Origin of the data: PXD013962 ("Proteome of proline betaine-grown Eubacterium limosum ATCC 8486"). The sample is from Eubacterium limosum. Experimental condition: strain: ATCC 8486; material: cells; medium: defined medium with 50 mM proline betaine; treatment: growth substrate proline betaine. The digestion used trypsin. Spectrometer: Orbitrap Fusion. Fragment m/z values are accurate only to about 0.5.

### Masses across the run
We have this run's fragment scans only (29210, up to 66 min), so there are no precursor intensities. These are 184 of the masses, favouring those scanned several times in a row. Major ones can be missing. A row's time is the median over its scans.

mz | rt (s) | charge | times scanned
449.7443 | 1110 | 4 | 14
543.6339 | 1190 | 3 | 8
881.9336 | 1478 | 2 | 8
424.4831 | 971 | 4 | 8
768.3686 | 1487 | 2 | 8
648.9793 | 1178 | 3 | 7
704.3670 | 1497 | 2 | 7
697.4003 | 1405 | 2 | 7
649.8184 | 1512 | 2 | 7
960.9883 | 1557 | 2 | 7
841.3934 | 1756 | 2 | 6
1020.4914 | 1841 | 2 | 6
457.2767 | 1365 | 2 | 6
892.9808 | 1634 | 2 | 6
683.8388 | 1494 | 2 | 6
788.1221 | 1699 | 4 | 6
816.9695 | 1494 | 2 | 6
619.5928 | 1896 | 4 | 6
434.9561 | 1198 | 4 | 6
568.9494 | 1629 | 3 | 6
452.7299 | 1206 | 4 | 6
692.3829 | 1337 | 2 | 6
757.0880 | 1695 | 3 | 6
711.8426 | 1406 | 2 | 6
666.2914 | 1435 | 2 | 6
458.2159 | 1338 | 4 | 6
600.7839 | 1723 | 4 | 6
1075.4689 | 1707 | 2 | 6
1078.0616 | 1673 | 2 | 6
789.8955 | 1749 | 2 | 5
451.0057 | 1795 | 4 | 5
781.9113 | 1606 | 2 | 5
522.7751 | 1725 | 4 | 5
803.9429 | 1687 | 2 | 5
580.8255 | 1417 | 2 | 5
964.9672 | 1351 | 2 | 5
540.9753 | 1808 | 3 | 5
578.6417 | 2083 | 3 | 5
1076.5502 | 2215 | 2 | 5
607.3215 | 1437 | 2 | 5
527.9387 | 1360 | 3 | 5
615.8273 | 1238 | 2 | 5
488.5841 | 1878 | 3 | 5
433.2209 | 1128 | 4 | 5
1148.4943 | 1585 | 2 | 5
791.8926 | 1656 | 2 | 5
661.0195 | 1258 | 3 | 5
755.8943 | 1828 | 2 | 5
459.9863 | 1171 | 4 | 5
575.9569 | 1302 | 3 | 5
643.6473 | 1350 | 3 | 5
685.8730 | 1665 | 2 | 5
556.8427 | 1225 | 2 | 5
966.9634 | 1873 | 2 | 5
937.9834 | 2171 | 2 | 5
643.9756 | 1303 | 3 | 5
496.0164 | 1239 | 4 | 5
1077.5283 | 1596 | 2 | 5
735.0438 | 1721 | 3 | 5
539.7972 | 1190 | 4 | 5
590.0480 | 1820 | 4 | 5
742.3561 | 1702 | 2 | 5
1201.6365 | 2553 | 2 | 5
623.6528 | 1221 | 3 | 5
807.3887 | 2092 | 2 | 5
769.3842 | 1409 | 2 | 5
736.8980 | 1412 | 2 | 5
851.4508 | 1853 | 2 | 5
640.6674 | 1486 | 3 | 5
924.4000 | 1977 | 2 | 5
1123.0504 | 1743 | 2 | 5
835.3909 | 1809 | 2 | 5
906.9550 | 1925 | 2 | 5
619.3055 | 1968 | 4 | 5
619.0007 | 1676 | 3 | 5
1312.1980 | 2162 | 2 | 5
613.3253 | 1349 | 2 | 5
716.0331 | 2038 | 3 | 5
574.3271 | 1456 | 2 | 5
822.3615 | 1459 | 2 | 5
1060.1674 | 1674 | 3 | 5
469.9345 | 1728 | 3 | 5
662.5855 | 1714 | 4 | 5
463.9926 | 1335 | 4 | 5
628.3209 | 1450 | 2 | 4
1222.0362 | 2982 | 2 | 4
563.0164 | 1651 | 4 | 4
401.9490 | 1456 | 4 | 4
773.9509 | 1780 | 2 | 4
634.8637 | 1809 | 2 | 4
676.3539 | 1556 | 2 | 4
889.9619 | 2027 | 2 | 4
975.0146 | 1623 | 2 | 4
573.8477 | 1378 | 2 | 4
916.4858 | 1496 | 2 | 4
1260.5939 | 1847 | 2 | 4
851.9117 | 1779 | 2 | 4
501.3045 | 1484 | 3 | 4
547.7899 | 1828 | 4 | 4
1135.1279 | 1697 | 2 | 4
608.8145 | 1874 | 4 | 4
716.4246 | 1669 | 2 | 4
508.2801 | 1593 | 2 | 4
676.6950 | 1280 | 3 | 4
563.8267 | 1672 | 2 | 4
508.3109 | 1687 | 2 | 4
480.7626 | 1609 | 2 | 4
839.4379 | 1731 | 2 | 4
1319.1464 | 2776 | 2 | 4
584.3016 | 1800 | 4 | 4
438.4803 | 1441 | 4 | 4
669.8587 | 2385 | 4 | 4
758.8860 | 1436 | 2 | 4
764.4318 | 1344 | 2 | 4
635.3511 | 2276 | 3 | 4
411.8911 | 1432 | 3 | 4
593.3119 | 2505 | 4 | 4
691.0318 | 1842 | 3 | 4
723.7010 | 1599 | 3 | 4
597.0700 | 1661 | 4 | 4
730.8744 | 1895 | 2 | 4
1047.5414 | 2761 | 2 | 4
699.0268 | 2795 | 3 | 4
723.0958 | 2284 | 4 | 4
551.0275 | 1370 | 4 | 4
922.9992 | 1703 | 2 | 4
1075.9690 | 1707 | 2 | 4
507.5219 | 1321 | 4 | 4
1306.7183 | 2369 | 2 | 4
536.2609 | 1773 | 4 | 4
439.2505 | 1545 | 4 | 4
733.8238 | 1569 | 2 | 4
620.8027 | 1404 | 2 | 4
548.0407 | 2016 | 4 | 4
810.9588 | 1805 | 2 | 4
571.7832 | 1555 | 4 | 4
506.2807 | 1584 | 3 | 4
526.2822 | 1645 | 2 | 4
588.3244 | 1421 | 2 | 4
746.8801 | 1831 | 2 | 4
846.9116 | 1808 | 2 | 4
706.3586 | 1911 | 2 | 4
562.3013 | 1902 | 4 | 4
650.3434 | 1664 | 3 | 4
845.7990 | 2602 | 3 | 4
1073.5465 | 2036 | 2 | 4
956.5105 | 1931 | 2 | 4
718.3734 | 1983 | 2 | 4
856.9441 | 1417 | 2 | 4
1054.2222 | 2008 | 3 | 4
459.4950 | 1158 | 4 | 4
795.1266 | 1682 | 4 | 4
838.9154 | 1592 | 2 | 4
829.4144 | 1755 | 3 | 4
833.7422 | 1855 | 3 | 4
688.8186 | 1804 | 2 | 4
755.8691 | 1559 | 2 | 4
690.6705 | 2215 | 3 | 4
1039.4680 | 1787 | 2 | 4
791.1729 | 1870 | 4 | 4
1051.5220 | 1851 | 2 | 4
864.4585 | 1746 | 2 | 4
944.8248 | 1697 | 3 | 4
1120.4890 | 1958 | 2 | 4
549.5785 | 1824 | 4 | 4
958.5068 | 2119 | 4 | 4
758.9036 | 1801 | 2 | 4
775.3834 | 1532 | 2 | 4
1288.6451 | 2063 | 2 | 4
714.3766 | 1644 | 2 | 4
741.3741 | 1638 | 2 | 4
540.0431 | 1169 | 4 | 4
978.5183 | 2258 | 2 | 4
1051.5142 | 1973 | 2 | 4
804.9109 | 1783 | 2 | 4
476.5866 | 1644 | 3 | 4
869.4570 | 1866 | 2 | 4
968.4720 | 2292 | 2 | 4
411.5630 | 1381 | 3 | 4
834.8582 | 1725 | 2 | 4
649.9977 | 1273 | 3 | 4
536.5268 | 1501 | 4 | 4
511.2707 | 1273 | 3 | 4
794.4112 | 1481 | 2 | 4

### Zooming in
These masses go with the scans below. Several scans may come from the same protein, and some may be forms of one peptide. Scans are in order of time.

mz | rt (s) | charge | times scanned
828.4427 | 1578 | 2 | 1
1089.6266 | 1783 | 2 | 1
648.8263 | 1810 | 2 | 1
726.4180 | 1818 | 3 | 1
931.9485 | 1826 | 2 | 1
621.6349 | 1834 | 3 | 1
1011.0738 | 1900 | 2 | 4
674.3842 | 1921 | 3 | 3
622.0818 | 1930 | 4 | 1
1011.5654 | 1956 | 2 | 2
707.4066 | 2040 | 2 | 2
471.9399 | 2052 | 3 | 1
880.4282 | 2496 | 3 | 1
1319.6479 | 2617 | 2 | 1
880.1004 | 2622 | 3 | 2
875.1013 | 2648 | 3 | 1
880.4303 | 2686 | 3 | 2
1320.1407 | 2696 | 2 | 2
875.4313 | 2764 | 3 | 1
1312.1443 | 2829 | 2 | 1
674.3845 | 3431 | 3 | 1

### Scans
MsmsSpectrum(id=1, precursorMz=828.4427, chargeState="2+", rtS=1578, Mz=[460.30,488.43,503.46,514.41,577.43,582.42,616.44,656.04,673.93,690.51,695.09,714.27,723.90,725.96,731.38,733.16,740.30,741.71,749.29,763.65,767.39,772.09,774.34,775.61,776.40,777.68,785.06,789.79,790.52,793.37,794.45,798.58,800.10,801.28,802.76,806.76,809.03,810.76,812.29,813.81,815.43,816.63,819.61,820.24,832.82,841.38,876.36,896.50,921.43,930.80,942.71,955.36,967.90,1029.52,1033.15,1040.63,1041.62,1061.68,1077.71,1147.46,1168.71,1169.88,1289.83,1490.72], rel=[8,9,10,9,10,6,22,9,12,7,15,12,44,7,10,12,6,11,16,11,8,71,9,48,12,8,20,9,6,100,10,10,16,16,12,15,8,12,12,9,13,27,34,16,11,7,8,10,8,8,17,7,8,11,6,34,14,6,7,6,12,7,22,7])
Peak assignments: 460.30 (a5) | 488.43 (b5) | 514.41 (y4) | 616.44 (b6) | 673.93 (b14²⁺) | 695.09 (y13²⁺) | 772.09 (y15²⁺) | 819.61 (parent-H2O²⁺) | 1040.63 (y10) | 1041.62 (y10 iso1) | 1168.71 (y11) | 1169.88 (y11 iso1) | 1289.83 (b13)
Peptide: IPGGYKPSTAAVFGYK
Match confidence: confident, 99%
Source protein: Nitroreductase (B2M23_20350, A0AAC9QYD2)

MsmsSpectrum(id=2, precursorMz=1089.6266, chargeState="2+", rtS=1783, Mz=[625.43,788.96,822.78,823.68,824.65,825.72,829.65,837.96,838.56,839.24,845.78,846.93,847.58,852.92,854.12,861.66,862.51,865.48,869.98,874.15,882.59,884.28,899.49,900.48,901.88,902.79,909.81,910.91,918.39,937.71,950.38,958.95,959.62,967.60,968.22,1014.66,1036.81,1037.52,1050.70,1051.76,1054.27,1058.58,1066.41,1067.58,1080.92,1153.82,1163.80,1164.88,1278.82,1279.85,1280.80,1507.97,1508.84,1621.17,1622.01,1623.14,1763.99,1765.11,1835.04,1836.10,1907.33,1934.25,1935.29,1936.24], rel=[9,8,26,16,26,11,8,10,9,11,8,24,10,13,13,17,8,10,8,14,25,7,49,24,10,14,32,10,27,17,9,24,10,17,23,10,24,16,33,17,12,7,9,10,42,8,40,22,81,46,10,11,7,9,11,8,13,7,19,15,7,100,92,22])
Peak assignments: 625.43 (b5) | 824.65 (b7) | 825.72 (b7 iso1) | 882.59 (b16²⁺ or y9-NH3) | 899.49 (y9) | 900.48 (y9 iso1) | 937.71 (b8) | 967.60 (b18²⁺) | 1014.66 (y10) | 1050.70 (b9) | 1051.76 (b9 iso1) | 1163.80 (b10) | 1164.88 (b10 iso1) | 1278.82 (b11) | 1279.85 (b11 iso1) | 1507.97 (b13) | 1508.84 (b13 iso1) | 1622.01 (b14) | 1623.14 (b14 iso1) | 1763.99 (b16) | 1765.11 (b16 iso1) | 1835.04 (b17) | 1836.10 (b17 iso1) | 1934.25 (b18) | 1935.29 (b18 iso1)
Peptide: RLLNQAQLLLDQTNAAAVPK via the M+1 peak
Match confidence: confident, 99%
Source protein: Vitamin B12 dependent methionine synthase, activation domain (B2M23_10420, A0AAC9QUI6)

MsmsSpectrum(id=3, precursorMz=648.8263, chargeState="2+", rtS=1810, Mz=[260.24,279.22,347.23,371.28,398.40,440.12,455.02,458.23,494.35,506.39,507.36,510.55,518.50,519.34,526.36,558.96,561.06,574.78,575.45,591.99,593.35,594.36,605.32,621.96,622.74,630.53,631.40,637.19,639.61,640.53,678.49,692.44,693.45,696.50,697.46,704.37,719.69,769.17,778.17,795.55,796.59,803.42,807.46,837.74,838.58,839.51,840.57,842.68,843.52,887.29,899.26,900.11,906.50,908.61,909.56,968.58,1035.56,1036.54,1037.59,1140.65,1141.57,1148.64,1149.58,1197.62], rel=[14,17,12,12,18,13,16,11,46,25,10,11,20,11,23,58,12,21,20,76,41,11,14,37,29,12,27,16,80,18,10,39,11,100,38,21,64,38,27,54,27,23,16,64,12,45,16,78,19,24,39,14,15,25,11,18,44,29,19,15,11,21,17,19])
Peak assignments: 347.23 (y3) | 440.12 (b5-H2O) | 458.23 (b5) | 494.35 (y4) | 593.35 (y5) | 594.36 (y5 iso1) | 605.32 (b6) | 639.61 (parent-H2O²⁺) | 692.44 (y6) | 693.45 (y6 iso1) | 704.37 (b7) | 803.42 (b8) | 839.51 (y7) | 840.57 (y7 iso1) | 968.58 (y8) | 1140.65 (y10) | 1141.57 (y10 iso1) | 1197.62 (y11)
Peptide: VGGDEFVVFAEK
Match confidence: confident, 99%
Source protein: GGDEF domain-containing protein (B2M23_16865, A0AAC9QWP2)

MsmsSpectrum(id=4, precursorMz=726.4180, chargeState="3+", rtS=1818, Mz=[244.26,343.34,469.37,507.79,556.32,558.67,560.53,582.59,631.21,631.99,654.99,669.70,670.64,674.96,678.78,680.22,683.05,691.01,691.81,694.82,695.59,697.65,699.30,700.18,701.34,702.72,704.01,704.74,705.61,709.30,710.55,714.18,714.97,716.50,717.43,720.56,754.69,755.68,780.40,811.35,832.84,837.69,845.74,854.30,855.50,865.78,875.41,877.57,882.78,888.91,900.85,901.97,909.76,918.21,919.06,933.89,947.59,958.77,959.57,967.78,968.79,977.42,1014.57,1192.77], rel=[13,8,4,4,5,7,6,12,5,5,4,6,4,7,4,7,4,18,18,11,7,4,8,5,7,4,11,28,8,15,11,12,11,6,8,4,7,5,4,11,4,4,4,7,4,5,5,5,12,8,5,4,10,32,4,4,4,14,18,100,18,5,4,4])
Peak assignments: 244.26 (y2) | 343.34 (y3) | 507.79 (y10²⁺) | 556.32 (y6) | 582.59 (b10²⁺) | 694.82 (b12-H2O²⁺) | 704.01 (b12²⁺) | 811.35 (b14²⁺) | 882.78 (b16²⁺) | 918.21 (b17²⁺) | 958.77 (b18-H2O²⁺) | 967.78 (b18²⁺) | 1014.57 (y10)
Peptide: RLLNQAQLLLDQTNAAAVPK
Match confidence: fairly confident, 90%
Source protein: Vitamin B12 dependent methionine synthase, activation domain (B2M23_10420, A0AAC9QUI6)

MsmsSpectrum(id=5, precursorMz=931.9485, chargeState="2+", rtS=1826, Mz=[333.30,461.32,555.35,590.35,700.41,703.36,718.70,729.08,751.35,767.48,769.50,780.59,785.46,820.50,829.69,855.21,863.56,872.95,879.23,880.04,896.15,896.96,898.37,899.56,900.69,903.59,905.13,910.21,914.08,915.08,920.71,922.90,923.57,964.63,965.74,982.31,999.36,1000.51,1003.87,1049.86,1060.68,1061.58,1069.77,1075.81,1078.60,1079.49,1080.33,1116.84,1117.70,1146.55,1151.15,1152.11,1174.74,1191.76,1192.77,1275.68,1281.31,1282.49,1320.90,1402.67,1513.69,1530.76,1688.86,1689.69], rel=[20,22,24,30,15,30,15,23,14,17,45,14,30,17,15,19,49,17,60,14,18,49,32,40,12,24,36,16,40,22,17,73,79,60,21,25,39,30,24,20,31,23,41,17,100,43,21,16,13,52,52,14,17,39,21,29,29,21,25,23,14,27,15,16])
Peak assignments: 333.30 (y3) | 461.32 (y4) | 590.35 (y5) | 703.36 (y6) | 767.48 (b7-H2O) | 780.59 (y13-H2O²⁺) | 785.46 (b7) | 863.56 (y7) | 899.56 (b8) | 900.69 (b8 iso1) | 922.90 (parent-H2O²⁺) | 964.63 (y8) | 965.74 (y8 iso1) | 1078.60 (y9) | 1079.49 (y9 iso1) | 1174.74 (y10-NH3) | 1191.76 (y10) | 1192.77 (y10 iso1) | 1320.90 (y11) | 1402.67 (b12) | 1513.69 (b13-NH3) | 1530.76 (b13) | 1688.86 (b15) | 1689.69 (b15 iso1)
Peptide: VSVEQEINTC[Carbamidomethyl]LEQGTR
Match confidence: confident, 99%
Source protein: GGDEF domain-containing protein (B2M23_16865, A0AAC9QWP2)

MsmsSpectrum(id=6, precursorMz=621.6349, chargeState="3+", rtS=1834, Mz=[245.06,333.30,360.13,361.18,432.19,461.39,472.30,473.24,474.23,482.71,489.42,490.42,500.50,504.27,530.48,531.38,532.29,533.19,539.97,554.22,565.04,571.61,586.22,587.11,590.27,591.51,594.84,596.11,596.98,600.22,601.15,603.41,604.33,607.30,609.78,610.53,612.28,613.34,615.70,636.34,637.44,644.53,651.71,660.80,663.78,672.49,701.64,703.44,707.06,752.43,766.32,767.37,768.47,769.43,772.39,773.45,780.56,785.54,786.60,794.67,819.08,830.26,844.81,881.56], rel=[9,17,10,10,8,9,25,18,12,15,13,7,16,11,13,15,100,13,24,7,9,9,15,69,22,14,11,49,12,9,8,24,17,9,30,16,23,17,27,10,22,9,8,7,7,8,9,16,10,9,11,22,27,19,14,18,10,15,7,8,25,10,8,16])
The same neutral mass as scan 5, at another charge and at about the same time. The peaks in common include scan 5's y3, y4, y5 and y6.
Peak assignments: 333.30 (y3) | 461.39 (y4) | 482.71 (y8²⁺) | 539.97 (y9²⁺) | 590.27 (y5) | 596.11 (y10²⁺) | 637.44 (b11²⁺) | 660.80 (y11²⁺) | 672.49 (b6) | 703.44 (y6) | 768.47 (b7-NH3) | 785.54 (b7 or b14-H2O²⁺) | 794.67 (b14²⁺)
Peptide: VSVEQEINTC[Carbamidomethyl]LEQGTR
Match confidence: confident, 99%
Source protein: GGDEF domain-containing protein (B2M23_16865, A0AAC9QWP2)

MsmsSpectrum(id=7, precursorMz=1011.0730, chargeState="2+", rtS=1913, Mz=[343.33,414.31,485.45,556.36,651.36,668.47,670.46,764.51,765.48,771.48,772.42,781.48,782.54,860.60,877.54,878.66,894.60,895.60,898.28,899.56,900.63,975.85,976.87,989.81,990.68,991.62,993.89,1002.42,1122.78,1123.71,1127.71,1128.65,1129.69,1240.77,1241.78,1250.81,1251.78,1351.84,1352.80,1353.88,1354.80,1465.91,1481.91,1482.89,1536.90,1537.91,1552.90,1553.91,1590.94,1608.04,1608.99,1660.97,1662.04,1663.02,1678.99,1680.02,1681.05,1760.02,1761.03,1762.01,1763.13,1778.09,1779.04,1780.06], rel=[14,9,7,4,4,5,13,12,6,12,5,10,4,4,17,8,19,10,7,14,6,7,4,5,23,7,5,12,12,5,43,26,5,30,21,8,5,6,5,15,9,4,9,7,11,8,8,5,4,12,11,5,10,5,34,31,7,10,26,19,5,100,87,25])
Peak assignments: 343.33 (y3) | 414.31 (y4) | 485.45 (y5) | 556.36 (y6) | 651.36 (b6-NH3) | 668.47 (b6) | 670.46 (y7) | 764.51 (b7-NH3) | 765.48 (b7-NH3 iso1) | 771.48 (y8) | 772.42 (y8 iso1) | 781.48 (b7) | 782.54 (b7 iso1) | 877.54 (b8-NH3) | 878.66 (b8-NH3 iso1) | 894.60 (b8) | 895.60 (b8 iso1) | 898.28 (y17²⁺) | 899.56 (y9) | 900.63 (y9 iso1) | 989.81 (b9-H2O) | 990.68 (b9-NH3) | 991.62 (b9-NH3 iso1) | 1002.42 (parent-H2O²⁺) | 1122.78 (b10) | 1123.71 (b10 iso1) | 1127.71 (y11) | 1128.65 (y11 iso1) | 1240.77 (y12) | 1241.78 (y12 iso1) | 1250.81 (b11) | 1251.78 (b11 iso1) | 1351.84 (b12) | 1352.80 (b12 iso1) | 1353.88 (y13) | 1354.80 (y13 iso1) | 1465.91 (b13) | 1481.91 (y14) | 1482.89 (y14 iso1) | 1536.90 (b14) | 1537.91 (b14 iso1) | 1552.90 (y15) | 1553.91 (y15 iso1) | 1590.94 (b15-NH3) | 1608.04 (b15) | 1608.99 (b15 iso1) | 1660.97 (b16-H2O) | 1662.04 (b16-NH3) | 1678.99 (b16) | 1680.02 (b16 iso1) | 1760.02 (b17-H2O) | 1761.03 (b17-NH3) | 1762.01 (b17-NH3 iso1) | 1778.09 (b17) | 1779.04 (b17 iso1)
Peptide: LLNQAQLLLDQTNAAAVPK
Match confidence: confident, 99%
Source protein: Vitamin B12 dependent methionine synthase, activation domain (B2M23_10420, A0AAC9QUI6)

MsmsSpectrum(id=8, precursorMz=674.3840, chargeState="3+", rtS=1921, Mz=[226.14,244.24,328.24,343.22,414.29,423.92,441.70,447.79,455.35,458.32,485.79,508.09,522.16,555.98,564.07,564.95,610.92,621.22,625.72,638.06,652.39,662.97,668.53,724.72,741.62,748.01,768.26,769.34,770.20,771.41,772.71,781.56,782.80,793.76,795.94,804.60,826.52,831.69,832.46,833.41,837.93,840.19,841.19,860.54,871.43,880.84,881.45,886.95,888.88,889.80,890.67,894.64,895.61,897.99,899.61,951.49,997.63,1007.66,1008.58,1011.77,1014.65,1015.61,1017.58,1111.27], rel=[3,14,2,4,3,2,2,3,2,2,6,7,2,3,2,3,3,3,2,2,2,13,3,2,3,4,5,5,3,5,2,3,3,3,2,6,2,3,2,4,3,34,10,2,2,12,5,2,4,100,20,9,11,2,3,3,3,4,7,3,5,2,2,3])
Same neutral mass as scan 7, at another charge and at about the same time. Recurring here: that scan's b7, b8, y3, y4, y8 and y9.
Peak assignments: 244.24 (y2) | 343.22 (y3) | 414.29 (y4) | 741.62 (y14²⁺) | 771.41 (y8) | 781.56 (b7) | 840.19 (b16²⁺) | 880.84 (b17-H2O²⁺) | 889.80 (b17²⁺) | 894.64 (b8) | 899.61 (y9) | 1007.66 (b9) | 1014.65 (y10) | 1015.61 (y10 iso1)
Peptide: LLNQAQLLLDQTNAAAVPK
Match confidence: confident, 99%
Source protein: Vitamin B12 dependent methionine synthase, activation domain (B2M23_10420, A0AAC9QUI6)

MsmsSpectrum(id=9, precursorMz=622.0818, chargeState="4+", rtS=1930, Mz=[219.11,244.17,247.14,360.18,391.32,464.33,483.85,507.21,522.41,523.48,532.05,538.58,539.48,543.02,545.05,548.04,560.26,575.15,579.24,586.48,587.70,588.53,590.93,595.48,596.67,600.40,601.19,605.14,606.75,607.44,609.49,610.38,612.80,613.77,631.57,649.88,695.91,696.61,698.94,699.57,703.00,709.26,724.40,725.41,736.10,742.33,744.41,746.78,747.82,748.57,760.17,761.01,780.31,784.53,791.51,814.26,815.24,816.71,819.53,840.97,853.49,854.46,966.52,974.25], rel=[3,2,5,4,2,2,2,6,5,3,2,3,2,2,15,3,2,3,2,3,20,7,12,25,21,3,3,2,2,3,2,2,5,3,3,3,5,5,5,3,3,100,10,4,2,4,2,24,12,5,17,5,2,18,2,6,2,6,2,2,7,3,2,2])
Peak assignments: 391.32 (y3) | 545.05 (b14³⁺) | 587.70 (b15³⁺) | 631.57 (b11²⁺) | 695.91 (b12²⁺) | 724.40 (y6) | 725.41 (y6 iso1) | 760.17 (b13²⁺) | 853.49 (y7) | 854.46 (y7 iso1) | 966.52 (y8)
Peptide: IIHLHHSVPNLEQLEGEFFPK via the M+1 peak
Match confidence: confident, 99%
Source protein: GGDEF domain-containing protein (B2M23_16865, A0AAC9QWP2)

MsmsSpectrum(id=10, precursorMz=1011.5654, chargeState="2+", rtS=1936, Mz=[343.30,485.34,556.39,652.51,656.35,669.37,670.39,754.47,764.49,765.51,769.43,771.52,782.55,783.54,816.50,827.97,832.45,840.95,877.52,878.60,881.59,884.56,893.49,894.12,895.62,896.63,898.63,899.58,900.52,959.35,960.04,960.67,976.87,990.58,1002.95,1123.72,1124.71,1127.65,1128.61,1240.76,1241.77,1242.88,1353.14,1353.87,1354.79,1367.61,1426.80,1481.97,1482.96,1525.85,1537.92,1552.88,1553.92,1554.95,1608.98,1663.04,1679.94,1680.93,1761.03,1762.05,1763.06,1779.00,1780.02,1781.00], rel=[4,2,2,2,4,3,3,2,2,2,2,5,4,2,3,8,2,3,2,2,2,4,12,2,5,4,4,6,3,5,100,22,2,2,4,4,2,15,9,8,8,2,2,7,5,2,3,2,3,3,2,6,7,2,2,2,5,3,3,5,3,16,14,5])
Compared with scan 7, this peptide measures about 0.98 Da heavier. Recurring here: scan 7's y8, y9, y11, y12, y13, y14, y15 and y17²⁺.
Peak assignments: 343.30 (y3) | 485.34 (y5) | 556.39 (y6) | 669.37 (b6) | 670.39 (y7) | 764.49 (b7-H2O) | 765.51 (b7-NH3) | 771.52 (y8) | 782.55 (b7) | 783.54 (b7 iso1) | 840.95 (y16²⁺) | 878.60 (b8-NH3) | 881.59 (y9-H2O) | 895.62 (b8) | 898.63 (y17²⁺) | 899.58 (y9) | 900.52 (y9 iso1) | 1123.72 (b10) | 1124.71 (b10 iso1) | 1127.65 (y11) | 1128.61 (y11 iso1) | 1240.76 (y12) | 1241.77 (y12 iso1) | 1353.87 (y13) | 1354.79 (y13 iso1) | 1481.97 (y14) | 1482.96 (y14 iso1) | 1537.92 (b14) | 1552.88 (y15) | 1553.92 (y15 iso1) | 1608.98 (b15) | 1679.94 (b16) | 1761.03 (b17-H2O) | 1762.05 (b17-NH3) | 1763.06 (b17-NH3 iso1) | 1779.00 (b17) | 1780.02 (b17 iso1)
Peptide: LLN[Deamidated]QAQLLLDQTNAAAVPK
Match confidence: fairly confident, 90%
Source protein: Vitamin B12 dependent methionine synthase, activation domain (B2M23_10420, A0AAC9QUI6)

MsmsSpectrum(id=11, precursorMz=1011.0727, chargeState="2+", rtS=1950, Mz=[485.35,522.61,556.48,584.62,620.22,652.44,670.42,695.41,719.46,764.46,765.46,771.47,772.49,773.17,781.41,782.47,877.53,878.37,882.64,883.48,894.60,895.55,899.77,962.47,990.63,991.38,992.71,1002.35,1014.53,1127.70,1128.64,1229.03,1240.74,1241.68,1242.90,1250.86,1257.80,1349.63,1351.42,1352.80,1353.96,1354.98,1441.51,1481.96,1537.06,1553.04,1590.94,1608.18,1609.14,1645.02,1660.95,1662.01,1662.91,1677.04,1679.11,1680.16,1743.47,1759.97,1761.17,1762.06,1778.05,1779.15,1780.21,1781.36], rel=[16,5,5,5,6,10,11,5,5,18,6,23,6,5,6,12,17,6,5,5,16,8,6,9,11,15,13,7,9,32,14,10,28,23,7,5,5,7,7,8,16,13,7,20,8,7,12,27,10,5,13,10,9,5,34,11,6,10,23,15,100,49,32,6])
Same precursor as scan 7. Recurring here: that scan's y6, y7, y8, y11, y12, y13, y14 and y15.
Peak assignments: 485.35 (y5) | 556.48 (y6) | 652.44 (y7-H2O) | 670.42 (y7) | 764.46 (b7-NH3) | 765.46 (b7-NH3 iso1) | 771.47 (y8) | 772.49 (y8 iso1) | 781.41 (b7) | 877.53 (b8-NH3) | 878.37 (b8-NH3 iso1) | 882.64 (y9-NH3) | 894.60 (b8) | 895.55 (b8 iso1) | 990.63 (b9-NH3) | 1002.35 (parent-H2O²⁺) | 1014.53 (y10) | 1127.70 (y11) | 1128.64 (y11 iso1) | 1240.74 (y12) | 1241.68 (y12 iso1) | 1250.86 (b11) | 1353.96 (y13) | 1354.98 (y13 iso1) | 1481.96 (y14) | 1553.04 (y15) | 1590.94 (b15-NH3) | 1660.95 (b16-H2O) | 1662.01 (b16-H2O iso1) | 1679.11 (b16) | 1680.16 (b16 iso1) | 1759.97 (b17-H2O) | 1778.05 (b17) | 1779.15 (b17 iso1)
Peptide: LLNQAQLLLDQTNAAAVPK
Match confidence: confident, 99%
Source protein: Vitamin B12 dependent methionine synthase, activation domain (B2M23_10420, A0AAC9QUI6)

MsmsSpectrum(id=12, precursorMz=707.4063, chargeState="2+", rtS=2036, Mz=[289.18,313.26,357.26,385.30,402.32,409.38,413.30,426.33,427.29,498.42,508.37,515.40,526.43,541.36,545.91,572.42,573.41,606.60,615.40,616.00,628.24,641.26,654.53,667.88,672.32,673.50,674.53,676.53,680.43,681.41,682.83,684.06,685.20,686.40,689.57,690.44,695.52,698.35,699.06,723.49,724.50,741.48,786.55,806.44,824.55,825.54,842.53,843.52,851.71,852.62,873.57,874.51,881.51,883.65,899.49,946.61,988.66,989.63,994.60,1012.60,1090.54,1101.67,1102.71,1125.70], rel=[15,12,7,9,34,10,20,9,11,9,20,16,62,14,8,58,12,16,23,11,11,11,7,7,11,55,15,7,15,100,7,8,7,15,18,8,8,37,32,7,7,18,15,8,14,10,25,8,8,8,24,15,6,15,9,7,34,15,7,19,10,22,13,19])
Peak assignments: 289.18 (y2) | 313.26 (b3) | 385.30 (y3-NH3) | 402.32 (y3) | 409.38 (b4-NH3) | 426.33 (b4) | 515.40 (y4) | 541.36 (b5) | 572.42 (y5) | 573.41 (y5 iso1) | 615.40 (y11²⁺) | 673.50 (y6) | 674.53 (y6 iso1) | 698.35 (parent-H2O²⁺) | 723.49 (b7-H2O) | 724.50 (b7-NH3) | 741.48 (b7) | 786.55 (y7) | 824.55 (b8-H2O) | 842.53 (b8) | 843.52 (b8 iso1) | 873.57 (y8) | 874.51 (y8 iso1) | 881.51 (b9-H2O) | 899.49 (b9) | 988.66 (y9) | 989.63 (y9 iso1) | 994.60 (b10-H2O) | 1012.60 (b10) | 1101.67 (y10) | 1102.71 (y10 iso1) | 1125.70 (b11)
Peptide: LAQLDSLTGLLNR
Match confidence: confident, 99%
Source protein: GGDEF domain-containing protein (B2M23_16865, A0AAC9QWP2)

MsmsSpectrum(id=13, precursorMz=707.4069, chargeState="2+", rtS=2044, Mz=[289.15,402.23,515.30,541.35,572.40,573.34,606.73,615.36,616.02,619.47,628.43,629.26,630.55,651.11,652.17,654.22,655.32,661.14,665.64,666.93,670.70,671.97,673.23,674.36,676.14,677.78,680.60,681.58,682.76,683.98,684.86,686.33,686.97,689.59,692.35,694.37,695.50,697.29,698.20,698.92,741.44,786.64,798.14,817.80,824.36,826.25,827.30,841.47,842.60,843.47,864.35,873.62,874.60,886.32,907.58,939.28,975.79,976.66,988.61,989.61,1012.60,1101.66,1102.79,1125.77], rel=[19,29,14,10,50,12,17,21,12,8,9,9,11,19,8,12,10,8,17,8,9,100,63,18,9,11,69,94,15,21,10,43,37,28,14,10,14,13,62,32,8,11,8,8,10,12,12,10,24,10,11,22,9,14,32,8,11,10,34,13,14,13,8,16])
Same precursor as scan 12 and at about the same time. The peaks in common include scan 12's y4, y5, y6, y7, y8, y9, y10 and y11²⁺.
Peak assignments: 289.15 (y2) | 402.23 (y3) | 515.30 (y4) | 541.35 (b5) | 572.40 (y5) | 573.34 (y5 iso1) | 615.36 (y11²⁺) | 628.43 (b6) | 651.11 (y12²⁺) | 673.23 (y6) | 674.36 (y6 iso1) | 698.20 (parent-H2O²⁺) | 741.44 (b7) | 786.64 (y7) | 842.60 (b8) | 843.47 (b8 iso1) | 873.62 (y8) | 874.60 (y8 iso1) | 988.61 (y9) | 989.61 (y9 iso1) | 1012.60 (b10) | 1101.66 (y10) | 1102.79 (y10 iso1) | 1125.77 (b11)
Peptide: LAQLDSLTGLLNR
Match confidence: confident, 99%
Source protein: GGDEF domain-containing protein (B2M23_16865, A0AAC9QWP2)

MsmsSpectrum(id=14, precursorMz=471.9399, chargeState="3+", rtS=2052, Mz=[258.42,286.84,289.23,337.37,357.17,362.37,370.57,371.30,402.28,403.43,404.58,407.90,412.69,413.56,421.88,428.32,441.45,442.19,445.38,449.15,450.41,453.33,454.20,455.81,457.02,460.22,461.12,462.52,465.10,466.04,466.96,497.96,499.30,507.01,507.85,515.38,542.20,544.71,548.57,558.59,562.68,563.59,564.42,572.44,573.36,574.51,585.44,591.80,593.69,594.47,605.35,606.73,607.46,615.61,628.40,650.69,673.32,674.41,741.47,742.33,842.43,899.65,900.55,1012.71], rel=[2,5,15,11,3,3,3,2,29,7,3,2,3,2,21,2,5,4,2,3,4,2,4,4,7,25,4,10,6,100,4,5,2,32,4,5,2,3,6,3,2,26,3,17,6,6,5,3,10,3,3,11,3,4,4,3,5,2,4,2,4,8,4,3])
The same neutral mass as scan 12, in a different charge state and at about the same time. Recurring here: that scan's b7, b8, b9, b10, y2, y3, y4 and y5.
Peak assignments: 289.23 (y2) | 337.37 (y6²⁺) | 371.30 (b7²⁺) | 402.28 (y3) | 403.43 (y3 iso1) | 421.88 (b8²⁺) | 466.04 (parent-H2O³⁺) | 507.01 (b10²⁺) | 515.38 (y4) | 563.59 (b11²⁺) | 572.44 (y5) | 573.36 (y5 iso1) | 606.73 (y11-H2O²⁺ or y11-NH3²⁺) | 628.40 (b6) | 741.47 (b7) | 842.43 (b8) | 899.65 (b9) | 900.55 (b9 iso1) | 1012.71 (b10)
Peptide: LAQLDSLTGLLNR
Match confidence: confident, 99%
Source protein: GGDEF domain-containing protein (B2M23_16865, A0AAC9QWP2)

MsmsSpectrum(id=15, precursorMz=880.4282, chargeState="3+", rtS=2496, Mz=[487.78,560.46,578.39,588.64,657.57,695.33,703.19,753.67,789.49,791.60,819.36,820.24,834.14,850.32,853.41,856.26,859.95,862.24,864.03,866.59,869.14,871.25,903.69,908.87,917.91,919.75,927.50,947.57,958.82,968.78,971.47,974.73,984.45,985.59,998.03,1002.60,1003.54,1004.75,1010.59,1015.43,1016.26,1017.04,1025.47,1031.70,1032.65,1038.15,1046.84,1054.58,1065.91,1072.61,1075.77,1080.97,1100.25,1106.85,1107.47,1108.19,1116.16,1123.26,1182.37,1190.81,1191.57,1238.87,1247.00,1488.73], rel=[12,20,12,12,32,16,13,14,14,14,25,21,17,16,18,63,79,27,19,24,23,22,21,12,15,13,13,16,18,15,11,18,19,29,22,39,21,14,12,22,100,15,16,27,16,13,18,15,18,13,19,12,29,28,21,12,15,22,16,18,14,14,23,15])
Peak assignments: 560.46 (y5) | 789.49 (b7-NH3) | 859.95 (b15-H2O²⁺ or y15-H2O²⁺) | 869.14 (y15²⁺ or b15²⁺) | 903.69 (y8) | 917.91 (y16²⁺) | 974.73 (y17²⁺) | 985.59 (b9-NH3) | 1002.60 (b9) | 1003.54 (b9 iso1) | 1031.70 (b18-H2O²⁺) | 1190.81 (b21²⁺)
Peptide: MN[Deamidated]GQIFNPVPFEITM[Oxidation]ETLNDALK
Match confidence: doubtful, 35%
Runners-up: none of these (leaning, 65%)
Source protein: Vitamin B12 dependent methionine synthase, activation domain (B2M23_10420, A0AAC9QUI6), if the peptide is right

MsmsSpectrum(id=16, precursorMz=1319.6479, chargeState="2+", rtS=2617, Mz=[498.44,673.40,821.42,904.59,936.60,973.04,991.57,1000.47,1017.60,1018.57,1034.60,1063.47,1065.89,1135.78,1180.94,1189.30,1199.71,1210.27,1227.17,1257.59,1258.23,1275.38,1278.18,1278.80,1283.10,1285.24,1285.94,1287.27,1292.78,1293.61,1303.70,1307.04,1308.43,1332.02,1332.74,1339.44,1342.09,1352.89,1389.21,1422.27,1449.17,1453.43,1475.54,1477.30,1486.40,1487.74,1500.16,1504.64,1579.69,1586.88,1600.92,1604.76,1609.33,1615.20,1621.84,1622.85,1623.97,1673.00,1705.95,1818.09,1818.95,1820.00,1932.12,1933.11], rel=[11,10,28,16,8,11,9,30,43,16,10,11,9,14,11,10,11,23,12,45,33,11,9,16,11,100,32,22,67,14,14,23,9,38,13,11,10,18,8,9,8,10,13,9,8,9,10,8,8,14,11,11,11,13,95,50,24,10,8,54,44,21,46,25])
Peak assignments: 673.40 (y6) | 821.42 (b7) | 1000.47 (b9-NH3) | 1017.60 (b9) | 1018.57 (b9 iso1) | 1034.60 (y9) | 1135.78 (y10) | 1189.30 (y21²⁺) | 1586.88 (b14-H2O) | 1621.84 (y14) | 1622.85 (y14 iso1) | 1818.09 (y16) | 1818.95 (y16 iso1) | 1932.12 (y17) | 1933.11 (y17 iso1)
Peptide: M[Oxidation]NGQIFNPVPFEITMETLNDALK
Match confidence: fairly confident, 90%
Source protein: Vitamin B12 dependent methionine synthase, activation domain (B2M23_10420, A0AAC9QUI6)

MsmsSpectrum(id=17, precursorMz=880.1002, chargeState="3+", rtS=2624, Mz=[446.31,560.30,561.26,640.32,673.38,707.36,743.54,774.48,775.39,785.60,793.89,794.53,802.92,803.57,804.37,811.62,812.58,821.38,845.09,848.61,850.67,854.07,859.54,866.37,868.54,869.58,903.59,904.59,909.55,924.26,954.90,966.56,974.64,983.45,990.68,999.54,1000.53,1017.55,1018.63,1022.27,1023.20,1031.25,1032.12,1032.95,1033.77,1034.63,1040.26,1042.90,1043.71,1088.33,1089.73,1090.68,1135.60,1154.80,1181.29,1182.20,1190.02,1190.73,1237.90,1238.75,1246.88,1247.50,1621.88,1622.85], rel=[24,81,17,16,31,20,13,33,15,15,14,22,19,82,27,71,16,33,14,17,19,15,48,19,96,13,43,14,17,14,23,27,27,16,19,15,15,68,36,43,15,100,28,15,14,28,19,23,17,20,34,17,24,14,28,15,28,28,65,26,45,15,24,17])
The same neutral mass as scan 16, at another charge and at about the same time. Recurring here: scan 16's b7, b9, y6, y9, y10 and y14.
Peak assignments: 446.31 (y4) | 560.30 (y5 or b5) | 673.38 (y6) | 707.36 (b6) | 743.54 (b13-H2O²⁺) | 774.48 (y7) | 775.39 (y7 iso1) | 793.89 (b14-H2O²⁺) | 811.62 (y14²⁺) | 821.38 (b7) | 859.54 (b15-H2O²⁺) | 868.54 (b15²⁺) | 903.59 (y8) | 904.59 (y8 iso1) | 909.55 (y16²⁺) | 966.56 (y17²⁺) | 974.64 (b17-H2O²⁺) | 983.45 (b17²⁺) | 999.54 (b9-H2O) | 1000.53 (b9-NH3) | 1017.55 (b9) | 1018.63 (b9 iso1) | 1031.25 (b18-H2O²⁺ or y18-H2O²⁺) | 1034.63 (y9) | 1040.26 (y18²⁺ or b18²⁺) | 1135.60 (y10) | 1154.80 (b20²⁺) | 1181.29 (b21-H2O²⁺) | 1190.02 (b21²⁺) | 1246.88 (b22²⁺) | 1621.88 (y14) | 1622.85 (y14 iso1)
Peptide: M[Oxidation]NGQIFNPVPFEITMETLNDALK
Match confidence: fairly confident, 90%
Source protein: Vitamin B12 dependent methionine synthase, activation domain (B2M23_10420, A0AAC9QUI6)

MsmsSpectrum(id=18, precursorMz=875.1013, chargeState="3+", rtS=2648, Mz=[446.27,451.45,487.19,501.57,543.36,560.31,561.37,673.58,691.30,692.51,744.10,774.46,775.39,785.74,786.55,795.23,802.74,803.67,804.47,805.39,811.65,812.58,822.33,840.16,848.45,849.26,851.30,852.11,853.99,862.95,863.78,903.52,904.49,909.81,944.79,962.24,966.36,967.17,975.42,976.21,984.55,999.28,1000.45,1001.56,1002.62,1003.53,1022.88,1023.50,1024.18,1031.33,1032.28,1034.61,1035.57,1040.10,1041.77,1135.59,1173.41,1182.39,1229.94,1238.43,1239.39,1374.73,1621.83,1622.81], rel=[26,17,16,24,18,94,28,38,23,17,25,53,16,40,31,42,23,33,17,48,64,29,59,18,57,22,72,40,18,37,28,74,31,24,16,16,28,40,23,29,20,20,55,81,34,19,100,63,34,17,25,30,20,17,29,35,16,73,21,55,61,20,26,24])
Peak assignments: 446.27 (y4) | 543.36 (y5-NH3) | 560.31 (y5) | 561.37 (y5 iso1) | 673.58 (y6) | 691.30 (b6) | 774.46 (y7) | 775.39 (y7 iso1) | 795.23 (b14²⁺) | 805.39 (b7) | 811.65 (y14²⁺) | 903.52 (y8) | 904.49 (y8 iso1) | 909.81 (y16²⁺) | 966.36 (y17²⁺ or b17-H2O²⁺) | 975.42 (b17²⁺) | 984.55 (b9-NH3) | 1001.56 (b9) | 1002.62 (b9 iso1) | 1032.28 (b18²⁺) | 1034.61 (y9) | 1035.57 (y9 iso1) | 1040.10 (y18²⁺) | 1135.59 (y10) | 1182.39 (b21²⁺) | 1238.43 (b22²⁺) | 1374.73 (b12) | 1621.83 (y14) | 1622.81 (y14 iso1)
Peptide: MNGQIFNPVPFEITMETLNDALK via the M+1 peak
Match confidence: confident, 99%
Source protein: Vitamin B12 dependent methionine synthase, activation domain (B2M23_10420, A0AAC9QUI6)

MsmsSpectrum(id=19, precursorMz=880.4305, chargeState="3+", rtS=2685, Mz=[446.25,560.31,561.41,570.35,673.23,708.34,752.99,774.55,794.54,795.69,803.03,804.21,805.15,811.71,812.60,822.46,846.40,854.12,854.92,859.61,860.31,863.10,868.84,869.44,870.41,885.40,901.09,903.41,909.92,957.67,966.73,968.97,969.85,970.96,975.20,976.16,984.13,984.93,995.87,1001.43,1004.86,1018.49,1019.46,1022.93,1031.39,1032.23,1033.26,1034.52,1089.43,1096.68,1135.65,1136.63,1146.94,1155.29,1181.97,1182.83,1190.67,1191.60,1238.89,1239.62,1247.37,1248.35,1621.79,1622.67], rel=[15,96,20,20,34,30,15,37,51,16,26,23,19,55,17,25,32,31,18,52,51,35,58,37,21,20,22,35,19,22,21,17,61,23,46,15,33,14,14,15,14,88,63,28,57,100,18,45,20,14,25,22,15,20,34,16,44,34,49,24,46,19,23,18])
Against scan 16, the neutral mass is about 0.99 Da heavier. Shared peaks include that scan's y6, y9, y10 and y14.
Peak assignments: 446.25 (y4) | 560.31 (y5) | 561.41 (y5 iso1) | 673.23 (y6) | 708.34 (b6) | 752.99 (b13²⁺) | 774.55 (y7) | 794.54 (b14-H2O²⁺) | 811.71 (y14²⁺) | 822.46 (b7) | 868.84 (b15²⁺) | 885.40 (y8-H2O) | 903.41 (y8) | 909.92 (y16²⁺) | 957.67 (y17-H2O²⁺) | 966.73 (y17²⁺) | 975.20 (b17-H2O²⁺) | 984.13 (b17²⁺) | 1001.43 (b9-NH3) | 1018.49 (b9) | 1019.46 (b9 iso1) | 1034.52 (y9) | 1096.68 (y19²⁺) | 1135.65 (y10) | 1136.63 (y10 iso1) | 1155.29 (b20²⁺) | 1190.67 (b21²⁺) | 1247.37 (b22²⁺) | 1621.79 (y14) | 1622.67 (y14 iso1)
Peptide: M[Oxidation]N[Deamidated]GQIFNPVPFEITMETLNDALK
Match confidence: fairly confident, 90%
Runners-up: M[Oxidation]NGQ[Deamidated]IFNPVPFEITMETLNDALK (doubtful, 5%)
Source protein: Vitamin B12 dependent methionine synthase, activation domain (B2M23_10420, A0AAC9QUI6)

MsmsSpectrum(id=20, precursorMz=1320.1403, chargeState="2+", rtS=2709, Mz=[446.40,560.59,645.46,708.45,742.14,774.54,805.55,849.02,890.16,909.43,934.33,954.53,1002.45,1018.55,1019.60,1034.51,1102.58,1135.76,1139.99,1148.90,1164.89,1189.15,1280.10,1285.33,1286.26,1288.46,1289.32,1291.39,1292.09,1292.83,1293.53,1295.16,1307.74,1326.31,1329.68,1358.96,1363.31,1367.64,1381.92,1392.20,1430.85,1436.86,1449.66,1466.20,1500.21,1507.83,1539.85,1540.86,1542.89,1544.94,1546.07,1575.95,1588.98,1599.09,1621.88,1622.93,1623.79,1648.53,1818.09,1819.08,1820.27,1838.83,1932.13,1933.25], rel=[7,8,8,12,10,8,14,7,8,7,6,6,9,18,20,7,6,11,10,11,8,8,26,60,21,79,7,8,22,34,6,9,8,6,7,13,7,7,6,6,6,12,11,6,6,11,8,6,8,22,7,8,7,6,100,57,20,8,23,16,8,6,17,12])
Same neutral mass as scan 19, in a different charge state and at about the same time. Shared peaks include scan 19's b6, b9, y4, y5, y7, y9, y10 and y14.
Peak assignments: 446.40 (y4) | 560.59 (y5) | 708.45 (b6) | 774.54 (y7) | 805.55 (b7-NH3) | 1018.55 (b9) | 1034.51 (y9) | 1135.76 (y10) | 1189.15 (y21²⁺) | 1507.83 (y13-NH3) | 1588.98 (b14-NH3) | 1621.88 (y14) | 1622.93 (y14 iso1) | 1818.09 (y16) | 1819.08 (y16 iso1) | 1932.13 (y17) | 1933.25 (y17 iso1)
Peptide: M[Oxidation]N[Deamidated]GQIFNPVPFEITMETLNDALK
Match confidence: tentative, 60%
Runners-up: none of these (tentative, 40%)
Source protein: Vitamin B12 dependent methionine synthase, activation domain (B2M23_10420, A0AAC9QUI6), if the peptide is right

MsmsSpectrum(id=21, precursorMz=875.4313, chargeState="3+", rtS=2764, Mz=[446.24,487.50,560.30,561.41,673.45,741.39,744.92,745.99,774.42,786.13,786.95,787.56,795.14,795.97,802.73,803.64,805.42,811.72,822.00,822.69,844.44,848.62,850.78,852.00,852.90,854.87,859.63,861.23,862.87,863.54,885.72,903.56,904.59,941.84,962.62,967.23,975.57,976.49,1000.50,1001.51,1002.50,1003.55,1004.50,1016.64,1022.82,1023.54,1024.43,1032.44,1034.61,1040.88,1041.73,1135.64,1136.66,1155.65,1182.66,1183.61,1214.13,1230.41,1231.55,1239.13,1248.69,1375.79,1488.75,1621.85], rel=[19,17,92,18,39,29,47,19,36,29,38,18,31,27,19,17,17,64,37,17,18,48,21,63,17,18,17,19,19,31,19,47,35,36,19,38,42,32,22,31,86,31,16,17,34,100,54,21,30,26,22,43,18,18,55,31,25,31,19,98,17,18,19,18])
Peak assignments: 446.24 (y4) | 560.30 (y5) | 561.41 (y5 iso1) | 673.45 (y6) | 744.92 (b13²⁺) | 774.42 (y7) | 811.72 (y14²⁺) | 852.00 (b15-H2O²⁺ or y15-H2O²⁺) | 861.23 (y15²⁺ or b15²⁺) | 903.56 (y8) | 967.23 (y17²⁺) | 1002.50 (b9) | 1003.55 (b9 iso1) | 1016.64 (y9-H2O) | 1023.54 (b18-H2O²⁺) | 1034.61 (y9) | 1040.88 (y18²⁺) | 1135.64 (y10) | 1136.66 (y10 iso1) | 1182.66 (b21²⁺) | 1230.41 (b22-H2O²⁺) | 1239.13 (b22²⁺) | 1248.69 (y11) | 1375.79 (b12) | 1488.75 (b13) | 1621.85 (y14)
Peptide: MNGQIFN[Deamidated]PVPFEITMETLNDALK via the M+1 peak
Match confidence: tentative, 45%
Runners-up: MN[Deamidated]GQIFNPVPFEITMETLNDALK via the M+1 peak (tentative, 40%); none of these (doubtful, 15%)
Source protein: Vitamin B12 dependent methionine synthase, activation domain (B2M23_10420, A0AAC9QUI6)

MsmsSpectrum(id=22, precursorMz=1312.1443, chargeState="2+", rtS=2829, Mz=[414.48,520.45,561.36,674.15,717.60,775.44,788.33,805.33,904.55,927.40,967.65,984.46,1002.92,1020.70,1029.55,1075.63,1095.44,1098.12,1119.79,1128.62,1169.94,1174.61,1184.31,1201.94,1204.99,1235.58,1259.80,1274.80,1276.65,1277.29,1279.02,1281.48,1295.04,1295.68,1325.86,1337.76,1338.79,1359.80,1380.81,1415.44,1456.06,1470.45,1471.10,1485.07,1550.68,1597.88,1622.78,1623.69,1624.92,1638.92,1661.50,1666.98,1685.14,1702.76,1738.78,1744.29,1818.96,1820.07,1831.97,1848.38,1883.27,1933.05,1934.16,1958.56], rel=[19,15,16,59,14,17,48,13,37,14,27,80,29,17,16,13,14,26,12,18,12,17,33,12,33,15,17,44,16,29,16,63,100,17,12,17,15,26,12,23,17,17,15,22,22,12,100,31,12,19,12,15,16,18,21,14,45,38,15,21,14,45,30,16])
Peak assignments: 561.36 (y5) | 674.15 (y6 or b6-NH3) | 775.44 (y7) | 788.33 (b7-NH3) | 805.33 (b7) | 904.55 (y8) | 984.46 (b9-NH3) | 1622.78 (y14) | 1623.69 (y14 iso1) | 1702.76 (b15-NH3) | 1818.96 (y16) | 1820.07 (y16 iso1) | 1831.97 (b16-NH3) | 1933.05 (y17) | 1934.16 (y17 iso1)
Peptide: MNGQIFNPVPFEITMETLN[Deamidated]DALK
Match confidence: leaning, 75%
Runners-up: none of these (doubtful, 25%)
Source protein: Vitamin B12 dependent methionine synthase, activation domain (B2M23_10420, A0AAC9QUI6), if the peptide is right

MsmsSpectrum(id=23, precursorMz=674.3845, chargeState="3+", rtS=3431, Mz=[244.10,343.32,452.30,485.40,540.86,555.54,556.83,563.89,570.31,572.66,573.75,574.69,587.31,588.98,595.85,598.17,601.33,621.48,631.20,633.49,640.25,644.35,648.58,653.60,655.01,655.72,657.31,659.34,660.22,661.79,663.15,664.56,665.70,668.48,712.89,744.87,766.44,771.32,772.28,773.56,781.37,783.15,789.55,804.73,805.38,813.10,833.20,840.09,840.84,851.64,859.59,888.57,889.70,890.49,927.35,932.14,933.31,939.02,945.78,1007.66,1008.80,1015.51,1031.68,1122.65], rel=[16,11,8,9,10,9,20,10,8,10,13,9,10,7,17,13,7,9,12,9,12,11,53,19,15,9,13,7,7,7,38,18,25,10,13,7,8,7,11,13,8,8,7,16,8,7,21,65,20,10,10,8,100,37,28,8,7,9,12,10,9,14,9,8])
The same neutral mass as scan 7, in a different charge state, but 25 min later. Recurring here: that scan's b7, b10, y3, y5 and y8.
Peak assignments: 244.10 (y2) | 343.32 (y3) | 452.30 (b4-NH3) | 485.40 (y5) | 771.32 (y8) | 781.37 (b7) | 804.73 (b15²⁺) | 840.09 (b16²⁺) | 840.84 (y16²⁺) | 889.70 (b17²⁺) | 1007.66 (b9) | 1122.65 (b10)
Peptide: LLNQAQLLLDQTNAAAVPK
Match confidence: confident, 99%
Source protein: Vitamin B12 dependent methionine synthase, activation domain (B2M23_10420, A0AAC9QUI6)

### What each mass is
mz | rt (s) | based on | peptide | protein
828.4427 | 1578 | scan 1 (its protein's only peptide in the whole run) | IPGGYKPSTAAVFGYK | Nitroreductase (A0AAC9QYD2) (rests on one peptide)
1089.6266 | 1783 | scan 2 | RLLNQAQLLLDQTNAAAVPK via the M+1 peak | Vitamin B12 dependent methionine synthase, activation domain (A0AAC9QUI6)
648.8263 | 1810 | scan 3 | VGGDEFVVFAEK | GGDEF domain-containing protein (A0AAC9QWP2)
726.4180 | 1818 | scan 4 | RLLNQAQLLLDQTNAAAVPK | Vitamin B12 dependent methionine synthase, activation domain (A0AAC9QUI6)
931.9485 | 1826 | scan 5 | VSVEQEINTC[Carbamidomethyl]LEQGTR | GGDEF domain-containing protein (A0AAC9QWP2)
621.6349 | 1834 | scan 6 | VSVEQEINTC[Carbamidomethyl]LEQGTR | GGDEF domain-containing protein (A0AAC9QWP2)
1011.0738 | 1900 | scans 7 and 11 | LLNQAQLLLDQTNAAAVPK | Vitamin B12 dependent methionine synthase, activation domain (A0AAC9QUI6)
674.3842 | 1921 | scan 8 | LLNQAQLLLDQTNAAAVPK | Vitamin B12 dependent methionine synthase, activation domain (A0AAC9QUI6)
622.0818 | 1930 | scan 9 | IIHLHHSVPNLEQLEGEFFPK via the M+1 peak | GGDEF domain-containing protein (A0AAC9QWP2)
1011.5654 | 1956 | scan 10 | LLN[Deamidated]QAQLLLDQTNAAAVPK | Vitamin B12 dependent methionine synthase, activation domain (A0AAC9QUI6)
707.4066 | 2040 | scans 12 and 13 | LAQLDSLTGLLNR | GGDEF domain-containing protein (A0AAC9QWP2)
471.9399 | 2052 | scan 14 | LAQLDSLTGLLNR | GGDEF domain-containing protein (A0AAC9QWP2)
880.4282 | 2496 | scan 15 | MN[Deamidated]GQIFNPVPFEITM[Oxidation]ETLNDALK (only a guess) | Vitamin B12 dependent methionine synthase, activation domain (A0AAC9QUI6), if the peptide is right
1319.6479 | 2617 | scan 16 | M[Oxidation]NGQIFNPVPFEITMETLNDALK | Vitamin B12 dependent methionine synthase, activation domain (A0AAC9QUI6)
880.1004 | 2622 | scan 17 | M[Oxidation]NGQIFNPVPFEITMETLNDALK | Vitamin B12 dependent methionine synthase, activation domain (A0AAC9QUI6)
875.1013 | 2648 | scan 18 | MNGQIFNPVPFEITMETLNDALK via the M+1 peak | Vitamin B12 dependent methionine synthase, activation domain (A0AAC9QUI6)
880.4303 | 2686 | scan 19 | M[Oxidation]N[Deamidated]GQIFNPVPFEITMETLNDALK (site uncertain) | Vitamin B12 dependent methionine synthase, activation domain (A0AAC9QUI6)
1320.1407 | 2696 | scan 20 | M[Oxidation]N[Deamidated]GQIFNPVPFEITMETLNDALK (uncertain) | Vitamin B12 dependent methionine synthase, activation domain (A0AAC9QUI6), if the peptide is right
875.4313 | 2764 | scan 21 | MNGQIFN[Deamidated]PVPFEITMETLNDALK via the M+1 peak (uncertain) | Vitamin B12 dependent methionine synthase, activation domain (A0AAC9QUI6)
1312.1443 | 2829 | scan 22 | MNGQIFNPVPFEITMETLN[Deamidated]DALK (uncertain) | Vitamin B12 dependent methionine synthase, activation domain (A0AAC9QUI6), if the peptide is right
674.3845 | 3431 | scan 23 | LLNQAQLLLDQTNAAAVPK | Vitamin B12 dependent methionine synthase, activation domain (A0AAC9QUI6)

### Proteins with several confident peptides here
- Scans 2, 4, 7, 8, 10, 11, 16, 17, 18, 19, 21 and 23: 3 peptides of Vitamin B12 dependent methionine synthase, activation domain (B2M23_10420, A0AAC9QUI6). These scans cover residues 1-23 and 29-48 of its 195 residues. Scans 15, 20 and 22 may belong here too.
- Scans 3, 5, 6, 9, 12, 13 and 14: 4 peptides of GGDEF domain-containing protein (B2M23_16865, A0AAC9QWP2). These scans cover residues 122-142, 166-194 and 241-252 of its 324 residues.